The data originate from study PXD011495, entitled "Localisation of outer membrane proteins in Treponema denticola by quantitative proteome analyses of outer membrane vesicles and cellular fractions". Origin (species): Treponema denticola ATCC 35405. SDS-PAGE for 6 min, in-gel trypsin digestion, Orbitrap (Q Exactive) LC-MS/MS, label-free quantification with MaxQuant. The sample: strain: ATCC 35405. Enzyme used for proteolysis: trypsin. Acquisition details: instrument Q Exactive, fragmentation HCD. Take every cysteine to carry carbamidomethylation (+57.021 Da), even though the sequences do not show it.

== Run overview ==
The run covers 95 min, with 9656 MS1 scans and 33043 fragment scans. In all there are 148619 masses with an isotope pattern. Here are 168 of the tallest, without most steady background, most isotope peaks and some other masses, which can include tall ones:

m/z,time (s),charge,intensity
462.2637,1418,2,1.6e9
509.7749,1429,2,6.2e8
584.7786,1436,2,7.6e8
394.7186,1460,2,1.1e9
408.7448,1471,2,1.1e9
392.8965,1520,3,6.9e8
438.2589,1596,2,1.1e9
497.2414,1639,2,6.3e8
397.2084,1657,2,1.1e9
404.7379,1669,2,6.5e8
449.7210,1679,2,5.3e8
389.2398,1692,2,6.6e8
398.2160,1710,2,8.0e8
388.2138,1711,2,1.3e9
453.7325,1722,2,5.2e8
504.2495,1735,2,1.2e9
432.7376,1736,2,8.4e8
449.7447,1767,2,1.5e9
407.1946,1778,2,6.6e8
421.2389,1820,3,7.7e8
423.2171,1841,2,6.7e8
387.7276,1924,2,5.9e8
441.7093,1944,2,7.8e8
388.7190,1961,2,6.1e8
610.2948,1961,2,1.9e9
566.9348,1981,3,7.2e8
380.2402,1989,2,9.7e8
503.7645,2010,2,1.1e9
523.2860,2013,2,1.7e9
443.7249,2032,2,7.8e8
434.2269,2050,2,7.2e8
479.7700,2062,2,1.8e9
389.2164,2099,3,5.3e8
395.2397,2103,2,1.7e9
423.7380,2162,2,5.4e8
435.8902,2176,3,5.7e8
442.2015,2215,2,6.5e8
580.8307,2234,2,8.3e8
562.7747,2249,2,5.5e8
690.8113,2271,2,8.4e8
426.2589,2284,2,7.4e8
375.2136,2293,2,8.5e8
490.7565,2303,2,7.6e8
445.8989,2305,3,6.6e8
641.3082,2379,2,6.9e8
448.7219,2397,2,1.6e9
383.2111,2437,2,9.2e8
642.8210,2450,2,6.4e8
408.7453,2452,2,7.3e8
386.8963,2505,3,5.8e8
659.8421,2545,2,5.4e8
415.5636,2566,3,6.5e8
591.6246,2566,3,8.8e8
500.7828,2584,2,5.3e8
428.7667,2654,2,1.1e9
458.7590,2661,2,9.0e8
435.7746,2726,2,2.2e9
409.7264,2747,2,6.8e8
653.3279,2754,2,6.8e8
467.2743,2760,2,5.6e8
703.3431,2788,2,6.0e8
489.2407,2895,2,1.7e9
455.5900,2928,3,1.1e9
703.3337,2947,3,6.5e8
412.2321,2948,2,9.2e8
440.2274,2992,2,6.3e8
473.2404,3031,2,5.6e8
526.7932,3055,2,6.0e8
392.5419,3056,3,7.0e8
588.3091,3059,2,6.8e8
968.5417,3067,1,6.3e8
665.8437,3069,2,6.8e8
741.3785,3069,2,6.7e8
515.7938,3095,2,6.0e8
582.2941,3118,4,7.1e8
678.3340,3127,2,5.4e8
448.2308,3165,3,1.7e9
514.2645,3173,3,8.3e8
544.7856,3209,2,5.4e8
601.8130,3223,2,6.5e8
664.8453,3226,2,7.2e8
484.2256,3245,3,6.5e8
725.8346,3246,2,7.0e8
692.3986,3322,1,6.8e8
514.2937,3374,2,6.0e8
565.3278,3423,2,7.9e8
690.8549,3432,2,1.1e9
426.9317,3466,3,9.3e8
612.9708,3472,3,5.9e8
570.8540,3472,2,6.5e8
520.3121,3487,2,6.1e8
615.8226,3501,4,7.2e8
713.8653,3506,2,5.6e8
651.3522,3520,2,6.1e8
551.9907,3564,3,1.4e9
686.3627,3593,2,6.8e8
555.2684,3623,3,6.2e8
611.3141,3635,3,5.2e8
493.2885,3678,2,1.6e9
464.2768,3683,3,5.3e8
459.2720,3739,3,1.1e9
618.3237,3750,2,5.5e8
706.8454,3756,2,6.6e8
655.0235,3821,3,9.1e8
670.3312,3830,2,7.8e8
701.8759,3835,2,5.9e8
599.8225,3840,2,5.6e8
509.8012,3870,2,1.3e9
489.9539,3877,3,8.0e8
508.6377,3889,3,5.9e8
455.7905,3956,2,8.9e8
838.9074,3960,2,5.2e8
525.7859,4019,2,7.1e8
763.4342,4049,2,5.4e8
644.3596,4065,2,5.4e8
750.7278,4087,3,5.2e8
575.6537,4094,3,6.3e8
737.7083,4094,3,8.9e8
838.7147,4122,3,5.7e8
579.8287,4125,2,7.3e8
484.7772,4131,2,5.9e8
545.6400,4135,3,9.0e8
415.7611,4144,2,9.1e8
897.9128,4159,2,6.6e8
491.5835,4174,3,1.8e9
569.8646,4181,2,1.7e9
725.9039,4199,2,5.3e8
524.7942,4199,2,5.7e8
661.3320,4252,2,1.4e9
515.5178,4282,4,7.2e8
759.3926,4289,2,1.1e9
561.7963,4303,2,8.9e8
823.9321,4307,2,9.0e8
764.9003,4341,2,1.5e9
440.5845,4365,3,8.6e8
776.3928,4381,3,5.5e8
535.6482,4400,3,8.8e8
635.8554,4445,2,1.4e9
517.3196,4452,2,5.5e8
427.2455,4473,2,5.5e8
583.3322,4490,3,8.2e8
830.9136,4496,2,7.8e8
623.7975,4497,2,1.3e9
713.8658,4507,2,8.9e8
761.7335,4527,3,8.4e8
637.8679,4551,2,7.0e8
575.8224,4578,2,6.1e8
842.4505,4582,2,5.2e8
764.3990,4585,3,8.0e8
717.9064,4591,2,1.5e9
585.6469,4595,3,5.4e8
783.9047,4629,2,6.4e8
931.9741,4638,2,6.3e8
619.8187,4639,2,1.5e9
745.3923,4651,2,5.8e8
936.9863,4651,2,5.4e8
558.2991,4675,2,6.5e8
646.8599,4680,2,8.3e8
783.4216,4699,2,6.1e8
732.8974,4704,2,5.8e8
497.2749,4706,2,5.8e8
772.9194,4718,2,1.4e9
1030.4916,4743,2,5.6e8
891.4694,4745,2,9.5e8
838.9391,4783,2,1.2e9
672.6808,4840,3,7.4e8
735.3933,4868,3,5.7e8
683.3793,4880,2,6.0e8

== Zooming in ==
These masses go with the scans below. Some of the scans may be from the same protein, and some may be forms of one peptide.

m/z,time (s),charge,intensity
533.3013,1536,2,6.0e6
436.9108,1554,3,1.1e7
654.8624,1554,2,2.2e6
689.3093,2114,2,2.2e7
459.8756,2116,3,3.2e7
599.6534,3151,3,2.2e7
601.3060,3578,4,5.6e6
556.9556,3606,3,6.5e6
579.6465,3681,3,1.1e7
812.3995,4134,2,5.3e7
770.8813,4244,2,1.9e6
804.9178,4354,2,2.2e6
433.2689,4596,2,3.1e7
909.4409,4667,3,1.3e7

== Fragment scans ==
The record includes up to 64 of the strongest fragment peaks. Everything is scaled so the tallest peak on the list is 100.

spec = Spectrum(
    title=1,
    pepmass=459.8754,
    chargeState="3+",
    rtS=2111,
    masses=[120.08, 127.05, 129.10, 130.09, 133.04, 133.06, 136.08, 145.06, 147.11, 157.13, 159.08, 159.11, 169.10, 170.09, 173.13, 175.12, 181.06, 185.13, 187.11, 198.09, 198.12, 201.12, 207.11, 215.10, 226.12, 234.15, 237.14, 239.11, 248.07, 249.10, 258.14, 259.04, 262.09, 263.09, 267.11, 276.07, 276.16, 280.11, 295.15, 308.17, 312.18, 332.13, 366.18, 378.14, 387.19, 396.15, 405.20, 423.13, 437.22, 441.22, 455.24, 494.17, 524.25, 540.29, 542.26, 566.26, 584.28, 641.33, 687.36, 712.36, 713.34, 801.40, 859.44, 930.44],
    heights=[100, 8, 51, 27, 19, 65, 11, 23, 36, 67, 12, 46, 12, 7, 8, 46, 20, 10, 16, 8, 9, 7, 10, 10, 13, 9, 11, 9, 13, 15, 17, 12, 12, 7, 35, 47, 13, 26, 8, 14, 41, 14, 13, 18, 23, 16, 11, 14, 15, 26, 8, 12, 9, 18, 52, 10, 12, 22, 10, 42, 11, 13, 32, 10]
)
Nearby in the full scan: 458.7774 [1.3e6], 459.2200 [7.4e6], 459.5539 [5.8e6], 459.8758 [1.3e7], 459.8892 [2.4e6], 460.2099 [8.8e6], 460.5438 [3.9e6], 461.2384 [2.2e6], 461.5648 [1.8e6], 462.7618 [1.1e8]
Fragment ions: 120.08: imm F; 542.26: y4+; 129.10: y1-H2O+; 712.36: y6+; 147.11: y1+; 859.44: y7+; 130.09: y1-NH3+; 387.19: y3-H2O+; 145.06: b2+; 641.33: y5+; 133.04: imm C(cam); 378.14: int HEE-H2O; 258.14: y2-H2O+; 396.15: int HEE; 437.22: int AVHE; 308.17: int AVH; 423.13: int DCF; 276.16: y2+; 366.18: int VHE; 226.12: b3-H2O+; 494.17: int DCFA; 405.20: y3+; 524.25: y4-H2O+; 127.05: b2-H2O+; 455.24: int FAVH
Sequence: GSVDCFAVHEEK
Confidence: firm
Close rivals: none
From: Peptidase S9 prolyl oligopeptidase catalytic domain-containing protein (TDE_0100, Q73RI8)
Probable second peptide in the scan: AINM(+15.99)ENFVEHR, charge 3, m/z 459.22; its peaks: 175.12: y1+; 185.13: b2+; 312.18: y2+; 441.22: y3+; 540.29: y4+; 687.36: y5+; 801.40: y6+; 930.44: y7+

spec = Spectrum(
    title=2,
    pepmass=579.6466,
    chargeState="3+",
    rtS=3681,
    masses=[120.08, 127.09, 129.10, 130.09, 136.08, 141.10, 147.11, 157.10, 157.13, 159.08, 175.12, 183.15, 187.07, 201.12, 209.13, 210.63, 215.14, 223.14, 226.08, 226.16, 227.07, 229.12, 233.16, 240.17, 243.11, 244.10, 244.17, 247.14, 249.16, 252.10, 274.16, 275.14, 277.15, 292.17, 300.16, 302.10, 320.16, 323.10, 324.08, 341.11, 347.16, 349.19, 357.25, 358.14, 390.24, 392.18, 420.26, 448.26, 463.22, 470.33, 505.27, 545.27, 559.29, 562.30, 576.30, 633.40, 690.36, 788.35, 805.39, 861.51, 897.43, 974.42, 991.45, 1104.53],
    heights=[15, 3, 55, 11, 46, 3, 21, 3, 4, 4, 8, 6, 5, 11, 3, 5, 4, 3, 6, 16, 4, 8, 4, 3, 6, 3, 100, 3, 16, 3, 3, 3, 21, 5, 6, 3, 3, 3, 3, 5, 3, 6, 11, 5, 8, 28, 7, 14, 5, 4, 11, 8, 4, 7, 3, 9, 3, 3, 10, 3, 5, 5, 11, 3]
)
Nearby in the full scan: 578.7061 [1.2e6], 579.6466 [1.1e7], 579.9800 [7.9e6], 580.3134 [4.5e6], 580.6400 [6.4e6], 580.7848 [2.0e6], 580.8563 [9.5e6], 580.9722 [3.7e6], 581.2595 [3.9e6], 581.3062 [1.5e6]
Fragment ions: 244.17: y2+; 129.10: y1-H2O+; 136.08: imm Y; 392.18: int DIY; 277.15: int IY; 147.11: y1+; 249.16: int IY-CO; 226.16: y2-H2O+; 448.26: b4+; 201.12: int DI-CO; 130.09: y1-NH3+; 991.45: b9+; 505.27: int DIYL; 357.25: y3+; 805.39: b7+; 633.40: y5+; 229.12: int DI; 390.24: int IYL; 545.27: b5-NH3+; 420.26: a4+; 562.30: b5+; 243.11: int NQ; 349.19: b3+; 300.16: int ADI; 292.17: b2+; 974.42: b9-NH3+; 187.07: int DA; 358.14: int NQD; 463.22: int ADIY; 470.33: y4+; 159.08: int DA-CO; 788.35: b7-NH3+; 302.10: int DAD; 244.10: int QD; 690.36: b6+; 275.14: b2-NH3+; 157.10: int GV; 274.16: b2-H2O+; 1104.53: b10+; 861.51: y7+; 320.16: int YGV
Sequence: KYGVNQDADIYLIPK
Confidence: firm
Close rivals: none
From: Peptidase S9 prolyl oligopeptidase catalytic domain-containing protein (TDE_0100, Q73RI8)

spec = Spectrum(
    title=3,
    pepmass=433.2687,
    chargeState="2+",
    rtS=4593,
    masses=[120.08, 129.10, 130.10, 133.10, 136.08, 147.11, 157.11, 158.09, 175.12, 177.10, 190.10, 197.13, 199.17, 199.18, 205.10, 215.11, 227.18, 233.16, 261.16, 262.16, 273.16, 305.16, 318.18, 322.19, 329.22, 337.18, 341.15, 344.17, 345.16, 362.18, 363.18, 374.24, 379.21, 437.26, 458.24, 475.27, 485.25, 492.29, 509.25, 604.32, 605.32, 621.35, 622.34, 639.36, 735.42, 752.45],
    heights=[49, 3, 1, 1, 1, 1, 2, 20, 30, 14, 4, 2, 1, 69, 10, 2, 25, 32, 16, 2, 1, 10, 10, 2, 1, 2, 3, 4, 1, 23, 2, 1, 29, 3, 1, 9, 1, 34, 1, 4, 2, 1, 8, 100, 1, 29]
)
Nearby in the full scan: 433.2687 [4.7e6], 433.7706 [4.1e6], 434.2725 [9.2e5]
Fragment ions: 639.36: y5+; 199.18: a2+; 120.08: imm F; 492.29: y4+; 233.16: int LF-CO; 175.12: y1+; 379.21: y3+; 752.45: y6+; 227.18: b2+; 362.18: y3-NH3+; 158.09: y1-NH3+; 261.16: int LF; 177.10: int GF-CO; 318.18: int FIG; 305.16: y2-NH3+; 205.10: int GF; 475.27: y4-NH3+; 622.34: y5-NH3+; 322.19: y2+; 157.11: y1-H2O+; 735.42: y6-NH3+; 374.24: b3+
Sequence: ILFIGFR
Confidence: firm
Close rivals: none
From: Peptidase S9 prolyl oligopeptidase catalytic domain-containing protein (TDE_0100, Q73RI8)

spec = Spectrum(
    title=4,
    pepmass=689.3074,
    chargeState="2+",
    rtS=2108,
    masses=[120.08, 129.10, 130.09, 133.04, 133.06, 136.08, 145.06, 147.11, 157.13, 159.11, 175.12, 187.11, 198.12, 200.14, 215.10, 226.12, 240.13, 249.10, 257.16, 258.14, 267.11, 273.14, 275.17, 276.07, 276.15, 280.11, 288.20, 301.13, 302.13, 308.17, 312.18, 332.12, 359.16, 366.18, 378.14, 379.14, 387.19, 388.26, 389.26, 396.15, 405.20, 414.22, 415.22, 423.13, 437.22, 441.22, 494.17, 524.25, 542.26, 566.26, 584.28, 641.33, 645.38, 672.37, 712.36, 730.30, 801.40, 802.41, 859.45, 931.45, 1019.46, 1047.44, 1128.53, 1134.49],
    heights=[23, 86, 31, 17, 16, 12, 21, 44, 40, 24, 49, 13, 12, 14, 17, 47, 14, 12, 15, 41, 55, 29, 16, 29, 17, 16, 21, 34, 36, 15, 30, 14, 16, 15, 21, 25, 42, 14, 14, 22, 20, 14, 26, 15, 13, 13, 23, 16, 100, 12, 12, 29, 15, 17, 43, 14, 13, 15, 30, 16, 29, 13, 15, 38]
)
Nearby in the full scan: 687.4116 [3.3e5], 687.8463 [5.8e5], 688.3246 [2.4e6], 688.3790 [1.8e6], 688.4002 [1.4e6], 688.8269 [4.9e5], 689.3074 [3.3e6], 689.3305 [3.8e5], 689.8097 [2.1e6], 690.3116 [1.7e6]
Same neutral mass as scan 1, at another charge and at about the same time. Shared peaks include that scan's b2+, y1+, y2+, y3+, y4+, y5+ and y6+.
Fragment ions: 542.26: y4+; 129.10: y1-H2O+; 226.12: b3-H2O+; 147.11: y1+; 712.36: y6+; 387.19: y3-H2O+; 258.14: y2-H2O+; 1134.49: y9+; 302.13: int SVD; 130.09: y1-NH3+; 1019.46: y8+; 641.33: y5+; 379.14: int CFA; 120.08: imm F; 494.17: int DCFA; 396.15: int HEE; 378.14: int HEE-H2O; 145.06: b2+; 405.20: y3+; 133.04: imm C(cam); 276.15: y2+; 359.16: b4+; 524.25: y4-H2O+; 423.13: int DCF; 366.18: int VHE; 308.17: int AVH; 437.22: int AVHE
Sequence: GSVDCFAVHEEK
Confidence: firm
Close rivals: none
From: Peptidase S9 prolyl oligopeptidase catalytic domain-containing protein (TDE_0100, Q73RI8)

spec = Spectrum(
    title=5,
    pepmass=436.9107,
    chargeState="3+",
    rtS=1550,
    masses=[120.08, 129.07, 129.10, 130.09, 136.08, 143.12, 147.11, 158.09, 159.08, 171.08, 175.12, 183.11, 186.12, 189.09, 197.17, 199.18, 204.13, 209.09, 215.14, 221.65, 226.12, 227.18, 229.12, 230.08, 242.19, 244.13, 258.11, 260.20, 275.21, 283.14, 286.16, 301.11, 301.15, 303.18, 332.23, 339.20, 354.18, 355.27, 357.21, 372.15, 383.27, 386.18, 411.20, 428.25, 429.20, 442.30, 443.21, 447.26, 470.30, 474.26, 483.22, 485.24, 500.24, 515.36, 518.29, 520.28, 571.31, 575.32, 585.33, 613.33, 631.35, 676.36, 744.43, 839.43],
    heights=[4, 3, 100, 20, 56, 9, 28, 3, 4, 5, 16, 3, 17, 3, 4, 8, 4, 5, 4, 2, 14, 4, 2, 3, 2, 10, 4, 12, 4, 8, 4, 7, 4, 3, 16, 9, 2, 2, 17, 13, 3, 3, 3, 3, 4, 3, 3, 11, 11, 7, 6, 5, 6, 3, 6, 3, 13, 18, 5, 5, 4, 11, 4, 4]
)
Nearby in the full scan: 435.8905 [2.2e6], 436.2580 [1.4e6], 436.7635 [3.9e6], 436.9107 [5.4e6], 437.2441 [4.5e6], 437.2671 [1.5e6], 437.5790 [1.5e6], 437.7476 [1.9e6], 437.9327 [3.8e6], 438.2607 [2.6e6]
Fragment ions: 129.10: y1-H2O+; 136.08: imm Y; 147.11: y1+; 130.09: y1-NH3+; 575.32: y6+; 186.12: int GK; 357.21: b3+; 332.23: y3+; 226.12: b2-H2O+; 470.30: b4+; 447.26: y4+; 676.36: y7+; 244.13: b2+; 339.20: b3-H2O+; 199.18: int II-CO; 301.11: int GADG; 518.29: y5+; 839.43: y8+; 301.15: int DGK; 159.08: int TG; 275.21: y2+; 227.18: int II; 129.07: int GA; 442.30: a4+; 355.27: int KII; 242.19: int KI
Sequence: DKIIYTGADGKK
Confidence: firm
Close rivals: none
From: Peptidase S9 prolyl oligopeptidase catalytic domain-containing protein (TDE_0100, Q73RI8)
Probable second peptide in the scan: KNDAAILK, charge 2, m/z 436.76; its peaks: 260.20: y2+; 500.24: b5+; 515.36: y5+; 613.33: b6+; 744.43: y7+

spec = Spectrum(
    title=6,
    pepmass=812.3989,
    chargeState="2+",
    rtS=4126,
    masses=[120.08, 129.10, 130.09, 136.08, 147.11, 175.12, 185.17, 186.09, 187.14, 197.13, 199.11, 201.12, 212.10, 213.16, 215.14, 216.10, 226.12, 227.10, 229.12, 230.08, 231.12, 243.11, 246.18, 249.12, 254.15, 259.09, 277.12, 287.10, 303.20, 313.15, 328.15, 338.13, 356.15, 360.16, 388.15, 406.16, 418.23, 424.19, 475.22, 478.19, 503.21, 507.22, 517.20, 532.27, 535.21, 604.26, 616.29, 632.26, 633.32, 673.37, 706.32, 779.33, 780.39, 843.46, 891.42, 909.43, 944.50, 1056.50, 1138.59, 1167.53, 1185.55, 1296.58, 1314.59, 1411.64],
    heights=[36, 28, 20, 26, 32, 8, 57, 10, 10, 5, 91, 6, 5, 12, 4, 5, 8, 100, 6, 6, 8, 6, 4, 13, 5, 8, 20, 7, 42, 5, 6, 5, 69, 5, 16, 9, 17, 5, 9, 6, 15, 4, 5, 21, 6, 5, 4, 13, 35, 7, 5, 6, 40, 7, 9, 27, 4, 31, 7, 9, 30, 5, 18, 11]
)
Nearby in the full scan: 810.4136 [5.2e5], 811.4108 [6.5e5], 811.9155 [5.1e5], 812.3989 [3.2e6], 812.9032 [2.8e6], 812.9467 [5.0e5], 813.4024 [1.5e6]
Fragment ions: 227.10: int PE; 199.11: int PE-CO; 356.15: int PEE; 185.17: a2+; 303.20: y3+; 780.39: y7+; 120.08: imm F; 633.32: y6+; 147.11: y1+; 1056.50: y9+; 1185.55: y10+; 129.10: y1-H2O+; 909.43: y8+; 532.27: y5+; 130.09: y1-NH3+; 277.12: int EF; 1314.59: y11+; 418.23: y4+; 388.15: int TNDG; 503.21: int PEEF; 632.26: int PEEFE; 249.12: int FT; 213.16: b2+; 1411.64: y12+; 406.16: int EEF; 1167.53: y10-H2O+; 891.42: y8-H2O+; 259.09: int EE; 287.10: int NDG; 478.19: int FTND; 230.08: int ND; 779.33: int PEEFEF; 706.32: y12++; 338.13: int PEE-H2O; 1296.58: y11-H2O+; 216.10: int TN; 424.19: int FEF; 197.13: int VP; 246.18: y2+; 616.29: y6-NH3+
Sequence: IVPEEFEFTNDGVK
Confidence: firm
Close rivals: none
From: Peptidase S9 prolyl oligopeptidase catalytic domain-containing protein (TDE_0100, Q73RI8)

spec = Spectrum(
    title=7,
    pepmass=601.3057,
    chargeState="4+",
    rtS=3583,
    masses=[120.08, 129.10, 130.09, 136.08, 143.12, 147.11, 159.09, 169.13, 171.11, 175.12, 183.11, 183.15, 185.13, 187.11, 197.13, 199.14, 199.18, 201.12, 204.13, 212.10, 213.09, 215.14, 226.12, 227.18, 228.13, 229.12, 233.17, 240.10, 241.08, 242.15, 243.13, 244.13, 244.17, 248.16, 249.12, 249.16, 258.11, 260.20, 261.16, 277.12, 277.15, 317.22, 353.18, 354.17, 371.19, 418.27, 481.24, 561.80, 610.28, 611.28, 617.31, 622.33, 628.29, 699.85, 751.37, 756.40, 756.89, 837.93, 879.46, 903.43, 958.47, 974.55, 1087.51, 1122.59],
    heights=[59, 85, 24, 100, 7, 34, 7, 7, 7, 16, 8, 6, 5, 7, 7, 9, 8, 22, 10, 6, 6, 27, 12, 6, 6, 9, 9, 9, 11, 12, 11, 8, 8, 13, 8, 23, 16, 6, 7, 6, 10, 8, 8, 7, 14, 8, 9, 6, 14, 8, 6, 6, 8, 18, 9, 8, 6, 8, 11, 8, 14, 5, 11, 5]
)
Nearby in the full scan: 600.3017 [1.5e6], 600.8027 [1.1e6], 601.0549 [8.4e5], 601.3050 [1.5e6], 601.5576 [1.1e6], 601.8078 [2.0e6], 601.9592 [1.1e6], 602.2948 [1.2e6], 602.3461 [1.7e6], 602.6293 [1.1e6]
Fragment ions: 136.08: imm Y; 129.10: y1-H2O+; 120.08: imm F; 147.11: y1+; 215.14: int LT; 130.09: y1-NH3+; 249.16: int YL-CO; 201.12: int EV-CO; 699.85: y11++; 258.11: b2+; 371.19: b3+; 610.28: b5-H2O+; 248.16: y2+; 242.15: int LQ; 243.13: int EL; 879.46: y7+; 241.08: b2-NH3+; 277.15: int YL; 481.24: b4-H2O+; 240.10: b2-H2O+; 229.12: int EV; 751.37: y6+; 233.17: int LF-CO; 249.12: int FE-CO; 353.18: b3-H2O+; 244.13: int DK; 837.93: y13++; 611.28: b5-NH3+; 756.40: y12++; 197.13: int LT-H2O; 354.17: b3-NH3+; 261.16: int LF; 277.12: int FE; 622.33: y5+; 561.80: y9++; 617.31: y10-H2O++; 1122.59: y9+
Sequence: QELQEVYLFEDKKETCLTK at M+1
Confidence: firm
Close rivals: none
From: Peptidase S9 prolyl oligopeptidase catalytic domain-containing protein (TDE_0100, Q73RI8)

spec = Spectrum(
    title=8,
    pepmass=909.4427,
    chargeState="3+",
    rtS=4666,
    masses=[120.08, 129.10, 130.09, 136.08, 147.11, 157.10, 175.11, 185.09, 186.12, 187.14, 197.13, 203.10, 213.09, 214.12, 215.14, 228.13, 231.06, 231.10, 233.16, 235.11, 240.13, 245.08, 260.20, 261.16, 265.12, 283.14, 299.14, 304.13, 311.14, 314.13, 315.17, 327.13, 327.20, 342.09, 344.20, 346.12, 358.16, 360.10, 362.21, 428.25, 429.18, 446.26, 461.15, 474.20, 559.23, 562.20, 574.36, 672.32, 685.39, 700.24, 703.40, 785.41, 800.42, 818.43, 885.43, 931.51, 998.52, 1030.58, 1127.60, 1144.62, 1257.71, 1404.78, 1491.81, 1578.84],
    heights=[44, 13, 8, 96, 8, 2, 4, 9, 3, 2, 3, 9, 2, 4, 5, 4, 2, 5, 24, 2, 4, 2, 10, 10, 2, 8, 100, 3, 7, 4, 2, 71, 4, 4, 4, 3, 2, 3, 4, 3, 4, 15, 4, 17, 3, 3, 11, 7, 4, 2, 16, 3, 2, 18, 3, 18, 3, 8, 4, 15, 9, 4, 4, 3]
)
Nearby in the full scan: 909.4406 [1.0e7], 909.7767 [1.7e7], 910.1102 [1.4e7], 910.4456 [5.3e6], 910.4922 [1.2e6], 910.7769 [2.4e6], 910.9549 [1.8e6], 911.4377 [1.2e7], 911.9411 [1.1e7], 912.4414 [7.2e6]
Fragment ions: 299.14: a2+; 136.08: imm Y; 327.13: b2+; 120.08: imm F; 233.16: int FI-CO; 818.43: y7+; 931.51: y8+; 474.20: b3+; 703.40: y6+; 446.26: y4+; 1144.62: y10+; 129.10: y1-H2O+; 574.36: y5+; 261.16: int FI; 260.20: y2+; 185.09: int TT-H2O; 1257.71: y11+; 203.10: int TT; 1030.58: y9+; 147.11: y1+; 283.14: int YF-CO; 130.09: y1-NH3+; 311.14: int YF; 231.10: int TE; 215.14: int IT; 1404.78: y12+; 342.09: int EDD-H2O; 228.13: int LN; 1127.60: y10-NH3+; 175.11: int TT-CO; 685.39: y6-H2O+; 327.20: int LNV; 461.15: int TEDD; 1491.81: y13+; 214.12: int NV; 362.21: int FIT; 344.20: int FIT-H2O; 186.12: int KG; 428.25: y4-H2O+; 346.12: int TED; 1578.84: y14+; 197.13: int IT-H2O; 360.10: int EDD; 245.08: int ED; 187.14: int IT-CO; 358.16: int IDE; 235.11: int SF; 231.06: int DD; 315.17: int EKG; 800.42: y7-H2O+; 213.09: int TE-H2O
Sequence: YYFITTEDDSSFLNVIDEKGELK
Confidence: firm
Close rivals: none
From: Peptidase S9 prolyl oligopeptidase catalytic domain-containing protein (TDE_0100, Q73RI8)

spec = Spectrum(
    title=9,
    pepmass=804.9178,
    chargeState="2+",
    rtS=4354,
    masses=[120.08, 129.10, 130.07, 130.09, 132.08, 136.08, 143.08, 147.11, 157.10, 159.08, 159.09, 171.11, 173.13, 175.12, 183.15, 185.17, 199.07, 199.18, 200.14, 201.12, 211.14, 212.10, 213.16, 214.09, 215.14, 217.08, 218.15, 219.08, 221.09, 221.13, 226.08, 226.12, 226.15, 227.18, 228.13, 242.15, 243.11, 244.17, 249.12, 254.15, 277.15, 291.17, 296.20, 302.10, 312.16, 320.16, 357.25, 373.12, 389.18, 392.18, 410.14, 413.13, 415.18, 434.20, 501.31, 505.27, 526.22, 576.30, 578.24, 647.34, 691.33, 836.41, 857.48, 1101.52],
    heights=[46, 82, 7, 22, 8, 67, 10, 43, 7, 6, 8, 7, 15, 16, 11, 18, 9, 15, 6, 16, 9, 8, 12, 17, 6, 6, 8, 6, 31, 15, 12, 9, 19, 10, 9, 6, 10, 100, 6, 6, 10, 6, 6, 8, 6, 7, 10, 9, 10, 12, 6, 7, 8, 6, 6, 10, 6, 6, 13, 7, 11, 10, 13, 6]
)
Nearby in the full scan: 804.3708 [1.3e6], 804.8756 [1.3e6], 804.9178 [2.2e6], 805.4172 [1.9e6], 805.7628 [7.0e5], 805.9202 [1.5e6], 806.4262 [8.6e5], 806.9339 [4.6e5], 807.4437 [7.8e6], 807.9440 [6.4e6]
Compared with scan 2, this peptide measures about 128.10 Da lighter. Recurring here: that scan's y1+, y2+ and y3+. Shifted by that mass: scan 2's b3+ to 221.09 (b2+ here), b4+ to 320.16 (b3+ here), b5+ to 434.20 (b4+ here).
Fragment ions: 244.17: y2+; 129.10: y1-H2O+; 136.08: imm Y; 147.11: y1+; 221.09: b2+; 130.09: y1-NH3+; 226.15: y2-H2O+; 392.18: int DIY; 357.25: y3+; 505.27: int DIYL; 302.10: int DAD; 415.18: int DADI; 320.16: b3+; 434.20: b4+
Sequence: YGVNQDADIYLIPK
Confidence: fair
Close rivals: none
From: Peptidase S9 prolyl oligopeptidase catalytic domain-containing protein (TDE_0100, Q73RI8), if the peptide is right

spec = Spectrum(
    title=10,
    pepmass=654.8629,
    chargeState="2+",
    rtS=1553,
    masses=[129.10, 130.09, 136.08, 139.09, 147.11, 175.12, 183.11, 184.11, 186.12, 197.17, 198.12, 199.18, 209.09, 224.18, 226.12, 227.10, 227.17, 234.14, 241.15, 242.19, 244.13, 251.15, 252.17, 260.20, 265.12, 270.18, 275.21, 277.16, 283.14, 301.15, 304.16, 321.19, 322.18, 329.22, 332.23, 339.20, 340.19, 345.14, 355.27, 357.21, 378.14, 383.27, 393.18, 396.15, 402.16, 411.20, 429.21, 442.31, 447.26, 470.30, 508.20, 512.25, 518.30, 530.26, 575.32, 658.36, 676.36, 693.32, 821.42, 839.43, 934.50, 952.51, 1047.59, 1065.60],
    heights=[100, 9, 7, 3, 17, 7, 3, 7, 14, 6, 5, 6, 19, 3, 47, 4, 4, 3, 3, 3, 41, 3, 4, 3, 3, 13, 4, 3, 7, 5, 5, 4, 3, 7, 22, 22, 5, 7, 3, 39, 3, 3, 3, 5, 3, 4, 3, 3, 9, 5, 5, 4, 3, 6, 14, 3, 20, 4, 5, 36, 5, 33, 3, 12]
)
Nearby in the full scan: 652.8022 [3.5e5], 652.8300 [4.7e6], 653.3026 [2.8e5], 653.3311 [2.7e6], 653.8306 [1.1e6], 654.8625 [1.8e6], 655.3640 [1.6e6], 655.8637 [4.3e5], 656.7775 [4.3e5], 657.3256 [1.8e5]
The same neutral mass as scan 5, in a different charge state and at about the same time. Recurring here: that scan's y1+, y2+, y3+, y4+, y5+, y6+, y7+ and y8+.
Fragment ions: 129.10: y1-H2O+; 226.12: b2-H2O+; 244.13: b2+; 357.21: b3+; 839.43: y8+; 952.51: y9+; 332.23: y3+; 339.20: b3-H2O+; 676.36: y7+; 147.11: y1+; 186.12: int GK; 575.32: y6+; 1065.60: y10+; 447.26: y4+; 130.09: y1-NH3+; 329.22: a3+; 345.14: int TGAD; 136.08: imm Y; 199.18: int II-CO; 821.42: y8-H2O+; 470.30: b4+; 934.50: y9-H2O+; 301.15: int DGK; 340.19: b3-NH3+; 227.17: int II; 275.21: y2+; 227.10: b2-NH3+; 518.30: y5+; 265.12: int YT; 355.27: int KII; 1047.59: y10-H2O+; 658.36: y7-H2O+; 393.18: int YTGA; 277.16: int IY; 242.19: int KI; 442.31: a4+
Sequence: DKIIYTGADGKK
Confidence: firm
Close rivals: none
From: Peptidase S9 prolyl oligopeptidase catalytic domain-containing protein (TDE_0100, Q73RI8)

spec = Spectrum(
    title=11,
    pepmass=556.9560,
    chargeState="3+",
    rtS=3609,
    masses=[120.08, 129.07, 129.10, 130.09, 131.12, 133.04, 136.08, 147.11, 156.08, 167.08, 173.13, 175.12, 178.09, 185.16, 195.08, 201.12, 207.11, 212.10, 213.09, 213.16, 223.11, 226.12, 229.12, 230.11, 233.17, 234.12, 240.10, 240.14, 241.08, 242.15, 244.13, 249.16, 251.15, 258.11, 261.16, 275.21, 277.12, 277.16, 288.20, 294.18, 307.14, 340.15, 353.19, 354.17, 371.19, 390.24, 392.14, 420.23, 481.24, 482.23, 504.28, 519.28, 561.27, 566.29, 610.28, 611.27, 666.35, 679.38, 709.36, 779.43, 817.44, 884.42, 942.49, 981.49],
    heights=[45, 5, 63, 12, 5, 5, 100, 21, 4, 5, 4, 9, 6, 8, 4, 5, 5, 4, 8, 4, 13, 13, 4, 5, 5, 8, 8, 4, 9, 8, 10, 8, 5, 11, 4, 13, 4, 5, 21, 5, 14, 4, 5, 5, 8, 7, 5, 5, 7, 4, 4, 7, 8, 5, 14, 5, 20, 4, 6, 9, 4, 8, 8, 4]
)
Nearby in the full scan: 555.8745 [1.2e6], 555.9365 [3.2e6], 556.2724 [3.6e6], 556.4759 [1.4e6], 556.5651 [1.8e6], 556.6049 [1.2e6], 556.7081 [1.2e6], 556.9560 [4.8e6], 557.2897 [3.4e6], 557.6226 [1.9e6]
Fragment ions: 136.08: imm Y; 129.10: y1-H2O+; 120.08: imm F; 147.11: y1+; 666.35: y5+; 610.28: b5-H2O+; 275.21: y2+; 130.09: y1-NH3+; 258.11: b2+; 244.13: int DK; 241.08: b2-NH3+; 779.43: y6+; 240.10: b2-H2O+; 942.49: y7+; 371.19: b3+; 249.16: int YL-CO; 242.15: int LQ; 390.24: y3+; 519.28: y4+; 481.24: b4-H2O+; 709.36: b6-H2O+; 354.17: b3-NH3+; 277.16: int YL; 611.27: b5-NH3+; 392.14: int FED; 233.17: int LF-CO; 353.19: b3-H2O+; 230.11: a2+; 201.12: int EV-CO; 229.12: int EV; 261.16: int LF; 277.12: int FE
Sequence: QELQEVYLFEDKK
Confidence: firm
Close rivals: none
From: Peptidase S9 prolyl oligopeptidase catalytic domain-containing protein (TDE_0100, Q73RI8)

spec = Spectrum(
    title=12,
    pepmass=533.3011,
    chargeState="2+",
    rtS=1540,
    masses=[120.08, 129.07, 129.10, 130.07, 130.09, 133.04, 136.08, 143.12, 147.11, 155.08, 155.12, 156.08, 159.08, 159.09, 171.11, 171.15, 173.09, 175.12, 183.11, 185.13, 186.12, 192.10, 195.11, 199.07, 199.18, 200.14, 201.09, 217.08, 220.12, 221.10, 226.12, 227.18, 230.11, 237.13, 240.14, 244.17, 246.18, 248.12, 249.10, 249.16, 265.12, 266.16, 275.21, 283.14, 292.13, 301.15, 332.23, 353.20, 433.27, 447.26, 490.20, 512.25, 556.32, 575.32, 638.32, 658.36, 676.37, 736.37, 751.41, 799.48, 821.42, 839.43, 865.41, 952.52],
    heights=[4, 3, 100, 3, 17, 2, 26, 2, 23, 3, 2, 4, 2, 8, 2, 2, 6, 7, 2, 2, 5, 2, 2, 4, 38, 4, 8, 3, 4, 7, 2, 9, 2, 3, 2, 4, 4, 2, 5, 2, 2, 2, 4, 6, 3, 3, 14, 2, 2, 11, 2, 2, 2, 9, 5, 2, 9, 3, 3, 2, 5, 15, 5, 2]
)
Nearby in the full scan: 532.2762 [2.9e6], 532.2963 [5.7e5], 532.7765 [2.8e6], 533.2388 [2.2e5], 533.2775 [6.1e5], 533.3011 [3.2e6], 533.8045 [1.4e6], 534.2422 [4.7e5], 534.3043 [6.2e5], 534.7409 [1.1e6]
Compared with scan 5, this peptide measures about 243.12 Da lighter. Recurring here: that scan's y1+, y2+, y3+, y4+, y6+, y7+ and y8+. Shifted by that mass: that scan's b4+ to 227.18 (b2+ here).
Fragment ions: 129.10: y1-H2O+; 199.18: a2+; 136.08: imm Y; 147.11: y1+; 130.09: y1-NH3+; 839.43: y8+; 332.23: y3+; 447.26: y4+; 227.18: b2+; 575.32: y6+; 676.37: y7+; 821.42: y8-H2O+; 186.12: int GK; 275.21: y2+; 237.13: int YT-CO; 301.15: int DGK; 129.07: int GA; 159.08: int TG; 265.12: int YT; 658.36: y7-H2O+; 230.11: int TGA
Sequence: IIYTGADGKK
Confidence: firm
Close rivals: none
From: Peptidase S9 prolyl oligopeptidase catalytic domain-containing protein (TDE_0100, Q73RI8)

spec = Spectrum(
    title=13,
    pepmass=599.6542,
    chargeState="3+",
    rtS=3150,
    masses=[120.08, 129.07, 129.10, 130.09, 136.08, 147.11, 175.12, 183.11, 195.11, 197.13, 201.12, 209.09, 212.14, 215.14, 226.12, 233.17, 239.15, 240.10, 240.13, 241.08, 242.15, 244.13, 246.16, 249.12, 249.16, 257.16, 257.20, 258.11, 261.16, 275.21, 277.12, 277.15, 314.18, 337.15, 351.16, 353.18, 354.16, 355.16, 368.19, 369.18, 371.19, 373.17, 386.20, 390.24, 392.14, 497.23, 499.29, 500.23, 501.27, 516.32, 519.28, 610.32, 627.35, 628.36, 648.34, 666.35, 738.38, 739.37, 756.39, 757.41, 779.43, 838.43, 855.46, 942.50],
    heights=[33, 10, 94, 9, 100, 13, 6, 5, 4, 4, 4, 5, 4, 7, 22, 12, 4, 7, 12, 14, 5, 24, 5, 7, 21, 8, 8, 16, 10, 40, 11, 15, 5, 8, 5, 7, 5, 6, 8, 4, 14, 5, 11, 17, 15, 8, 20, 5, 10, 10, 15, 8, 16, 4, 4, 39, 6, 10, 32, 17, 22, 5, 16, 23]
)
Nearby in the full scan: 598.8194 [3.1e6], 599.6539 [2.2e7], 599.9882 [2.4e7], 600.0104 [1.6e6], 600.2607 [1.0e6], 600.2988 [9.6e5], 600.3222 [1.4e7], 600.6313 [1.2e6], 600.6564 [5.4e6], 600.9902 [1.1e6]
Relative to scan 11, this peptide measures about 128.09 Da heavier. The peaks in common include that scan's y1+, y2+, y3+, y4+, y5+, y6+ and y7+. Moved by the same mass: that scan's b2+ to 386.20 (b3+ here), b3+ to 499.29 (b4+ here).
Fragment ions: 136.08: imm Y; 129.10: y1-H2O+; 275.21: y2+; 666.35: y5+; 120.08: b2-H2O++; 756.39: b6+; 244.13: int DK; 942.50: y7+; 779.43: y6+; 249.16: int YL-CO; 499.29: b4+; 390.24: y3+; 627.35: b5+; 855.46: b7+; 258.11: int QE; 392.14: int FED; 519.28: y4+; 277.15: int YL; 371.19: int QEL; 147.11: y1+; 233.17: int LF-CO; 240.13: b2-NH3+; 386.20: b3+; 277.12: int FE; 501.27: y4-H2O+; 739.37: b6-NH3+; 261.16: int LF; 130.09: y1-NH3+; 610.32: b5-NH3+; 368.19: b3-H2O+; 257.16: b2+; 257.20: y2-H2O+; 353.18: int QEL-H2O; 249.12: int FE-CO; 240.10: int QE-H2O; 355.16: int EDK-H2O; 738.38: b6-H2O+; 242.15: int LQ; 373.17: int EDK; 314.18: b5++; 838.43: b7-NH3+; 369.18: b3-NH3+; 239.15: b2-H2O+; 648.34: y5-H2O+
Sequence: KQELQEVYLFEDKK
Confidence: firm
Close rivals: none
From: Peptidase S9 prolyl oligopeptidase catalytic domain-containing protein (TDE_0100, Q73RI8)

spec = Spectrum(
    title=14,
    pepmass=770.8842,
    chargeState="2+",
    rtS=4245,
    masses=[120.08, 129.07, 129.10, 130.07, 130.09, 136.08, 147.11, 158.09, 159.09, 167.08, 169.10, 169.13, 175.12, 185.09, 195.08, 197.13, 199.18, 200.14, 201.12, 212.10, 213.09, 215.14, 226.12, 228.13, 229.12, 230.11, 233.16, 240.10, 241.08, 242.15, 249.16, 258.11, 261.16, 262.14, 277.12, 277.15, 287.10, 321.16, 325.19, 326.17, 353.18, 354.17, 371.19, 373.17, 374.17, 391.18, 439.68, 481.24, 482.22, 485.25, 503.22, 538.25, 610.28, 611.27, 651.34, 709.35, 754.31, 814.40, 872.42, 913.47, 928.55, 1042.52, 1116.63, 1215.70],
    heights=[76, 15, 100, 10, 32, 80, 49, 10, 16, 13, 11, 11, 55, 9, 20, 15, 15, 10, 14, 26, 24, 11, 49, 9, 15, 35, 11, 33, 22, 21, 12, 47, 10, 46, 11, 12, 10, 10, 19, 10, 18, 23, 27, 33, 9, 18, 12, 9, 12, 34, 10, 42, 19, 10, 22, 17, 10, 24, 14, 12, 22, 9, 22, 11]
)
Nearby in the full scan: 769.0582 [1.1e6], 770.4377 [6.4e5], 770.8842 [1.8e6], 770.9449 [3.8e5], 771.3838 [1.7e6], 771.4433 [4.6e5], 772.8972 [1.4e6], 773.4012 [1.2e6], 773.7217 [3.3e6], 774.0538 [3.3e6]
Relative to scan 11, the neutral mass is about 128.09 Da lighter. Shared peaks include that scan's b2+, b3+ and y1+. Shifted by that mass: that scan's y3+ to 262.14 (y2+ here), y4+ to 391.18 (y3+ here), y5+ to 538.25 (y4+ here), y6+ to 651.34 (y5+ here), y7+ to 814.40 (y6+ here).
Fragment ions: 129.10: y1-H2O+; 136.08: imm Y; 120.08: imm F; 147.11: y1+; 258.11: b2+; 262.14: y2+; 538.25: y4+; 230.11: a2+; 240.10: b2-H2O+; 373.17: y3-H2O+; 130.09: y1-NH3+; 371.19: b3+; 814.40: y6+; 354.17: b3-NH3+; 651.34: y5+; 241.08: b2-NH3+; 242.15: int LQ; 610.28: b5-H2O+; 353.18: b3-H2O+; 391.18: y3+; 709.35: b6-H2O+; 229.12: int EV; 872.42: b7-H2O+; 201.12: int EV-CO; 249.16: int YL-CO; 482.22: b4-NH3+; 913.47: y7+; 277.15: int YL; 233.16: int LF-CO; 277.12: int FE; 611.27: b5-NH3+; 261.16: int LF; 1042.52: y8+; 481.24: b4-H2O+
Sequence: QELQEVYLFEDK
Confidence: firm
Close rivals: none
From: Peptidase S9 prolyl oligopeptidase catalytic domain-containing protein (TDE_0100, Q73RI8)

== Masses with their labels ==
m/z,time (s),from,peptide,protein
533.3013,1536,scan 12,IIYTGADGKK,Peptidase S9 prolyl oligopeptidase catalytic domain-containing protein (Q73RI8)
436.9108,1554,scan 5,DKIIYTGADGKK,Peptidase S9 prolyl oligopeptidase catalytic domain-containing protein (Q73RI8)
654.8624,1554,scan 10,DKIIYTGADGKK,Peptidase S9 prolyl oligopeptidase catalytic domain-containing protein (Q73RI8)
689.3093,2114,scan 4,GSVDCFAVHEEK,Peptidase S9 prolyl oligopeptidase catalytic domain-containing protein (Q73RI8)
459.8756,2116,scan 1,GSVDCFAVHEEK,Peptidase S9 prolyl oligopeptidase catalytic domain-containing protein (Q73RI8)
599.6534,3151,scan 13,KQELQEVYLFEDKK,Peptidase S9 prolyl oligopeptidase catalytic domain-containing protein (Q73RI8)
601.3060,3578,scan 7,QELQEVYLFEDKKETCLTK at M+1,Peptidase S9 prolyl oligopeptidase catalytic domain-containing protein (Q73RI8)
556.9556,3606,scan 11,QELQEVYLFEDKK,Peptidase S9 prolyl oligopeptidase catalytic domain-containing protein (Q73RI8)
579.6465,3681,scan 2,KYGVNQDADIYLIPK,Peptidase S9 prolyl oligopeptidase catalytic domain-containing protein (Q73RI8)
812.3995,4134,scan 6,IVPEEFEFTNDGVK,Peptidase S9 prolyl oligopeptidase catalytic domain-containing protein (Q73RI8)
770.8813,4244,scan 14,QELQEVYLFEDK,Peptidase S9 prolyl oligopeptidase catalytic domain-containing protein (Q73RI8)
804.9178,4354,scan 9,YGVNQDADIYLIPK (uncertain),"Peptidase S9 prolyl oligopeptidase catalytic domain-containing protein (Q73RI8), if the peptide is right"
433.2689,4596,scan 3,ILFIGFR,Peptidase S9 prolyl oligopeptidase catalytic domain-containing protein (Q73RI8)
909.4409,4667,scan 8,YYFITTEDDSSFLNVIDEKGELK,Peptidase S9 prolyl oligopeptidase catalytic domain-containing protein (Q73RI8)

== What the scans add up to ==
- Scans 1, 2, 3, 4, 5, 6, 7, 8, 10, 11, 12, 13 and 14: 11 peptides of Peptidase S9 prolyl oligopeptidase catalytic domain-containing protein (TDE_0100, Q73RI8). These scans cover residues 254-279, 319-341, 348-386 and 397-410 of its 656 residues. Scan 9 may belong here too.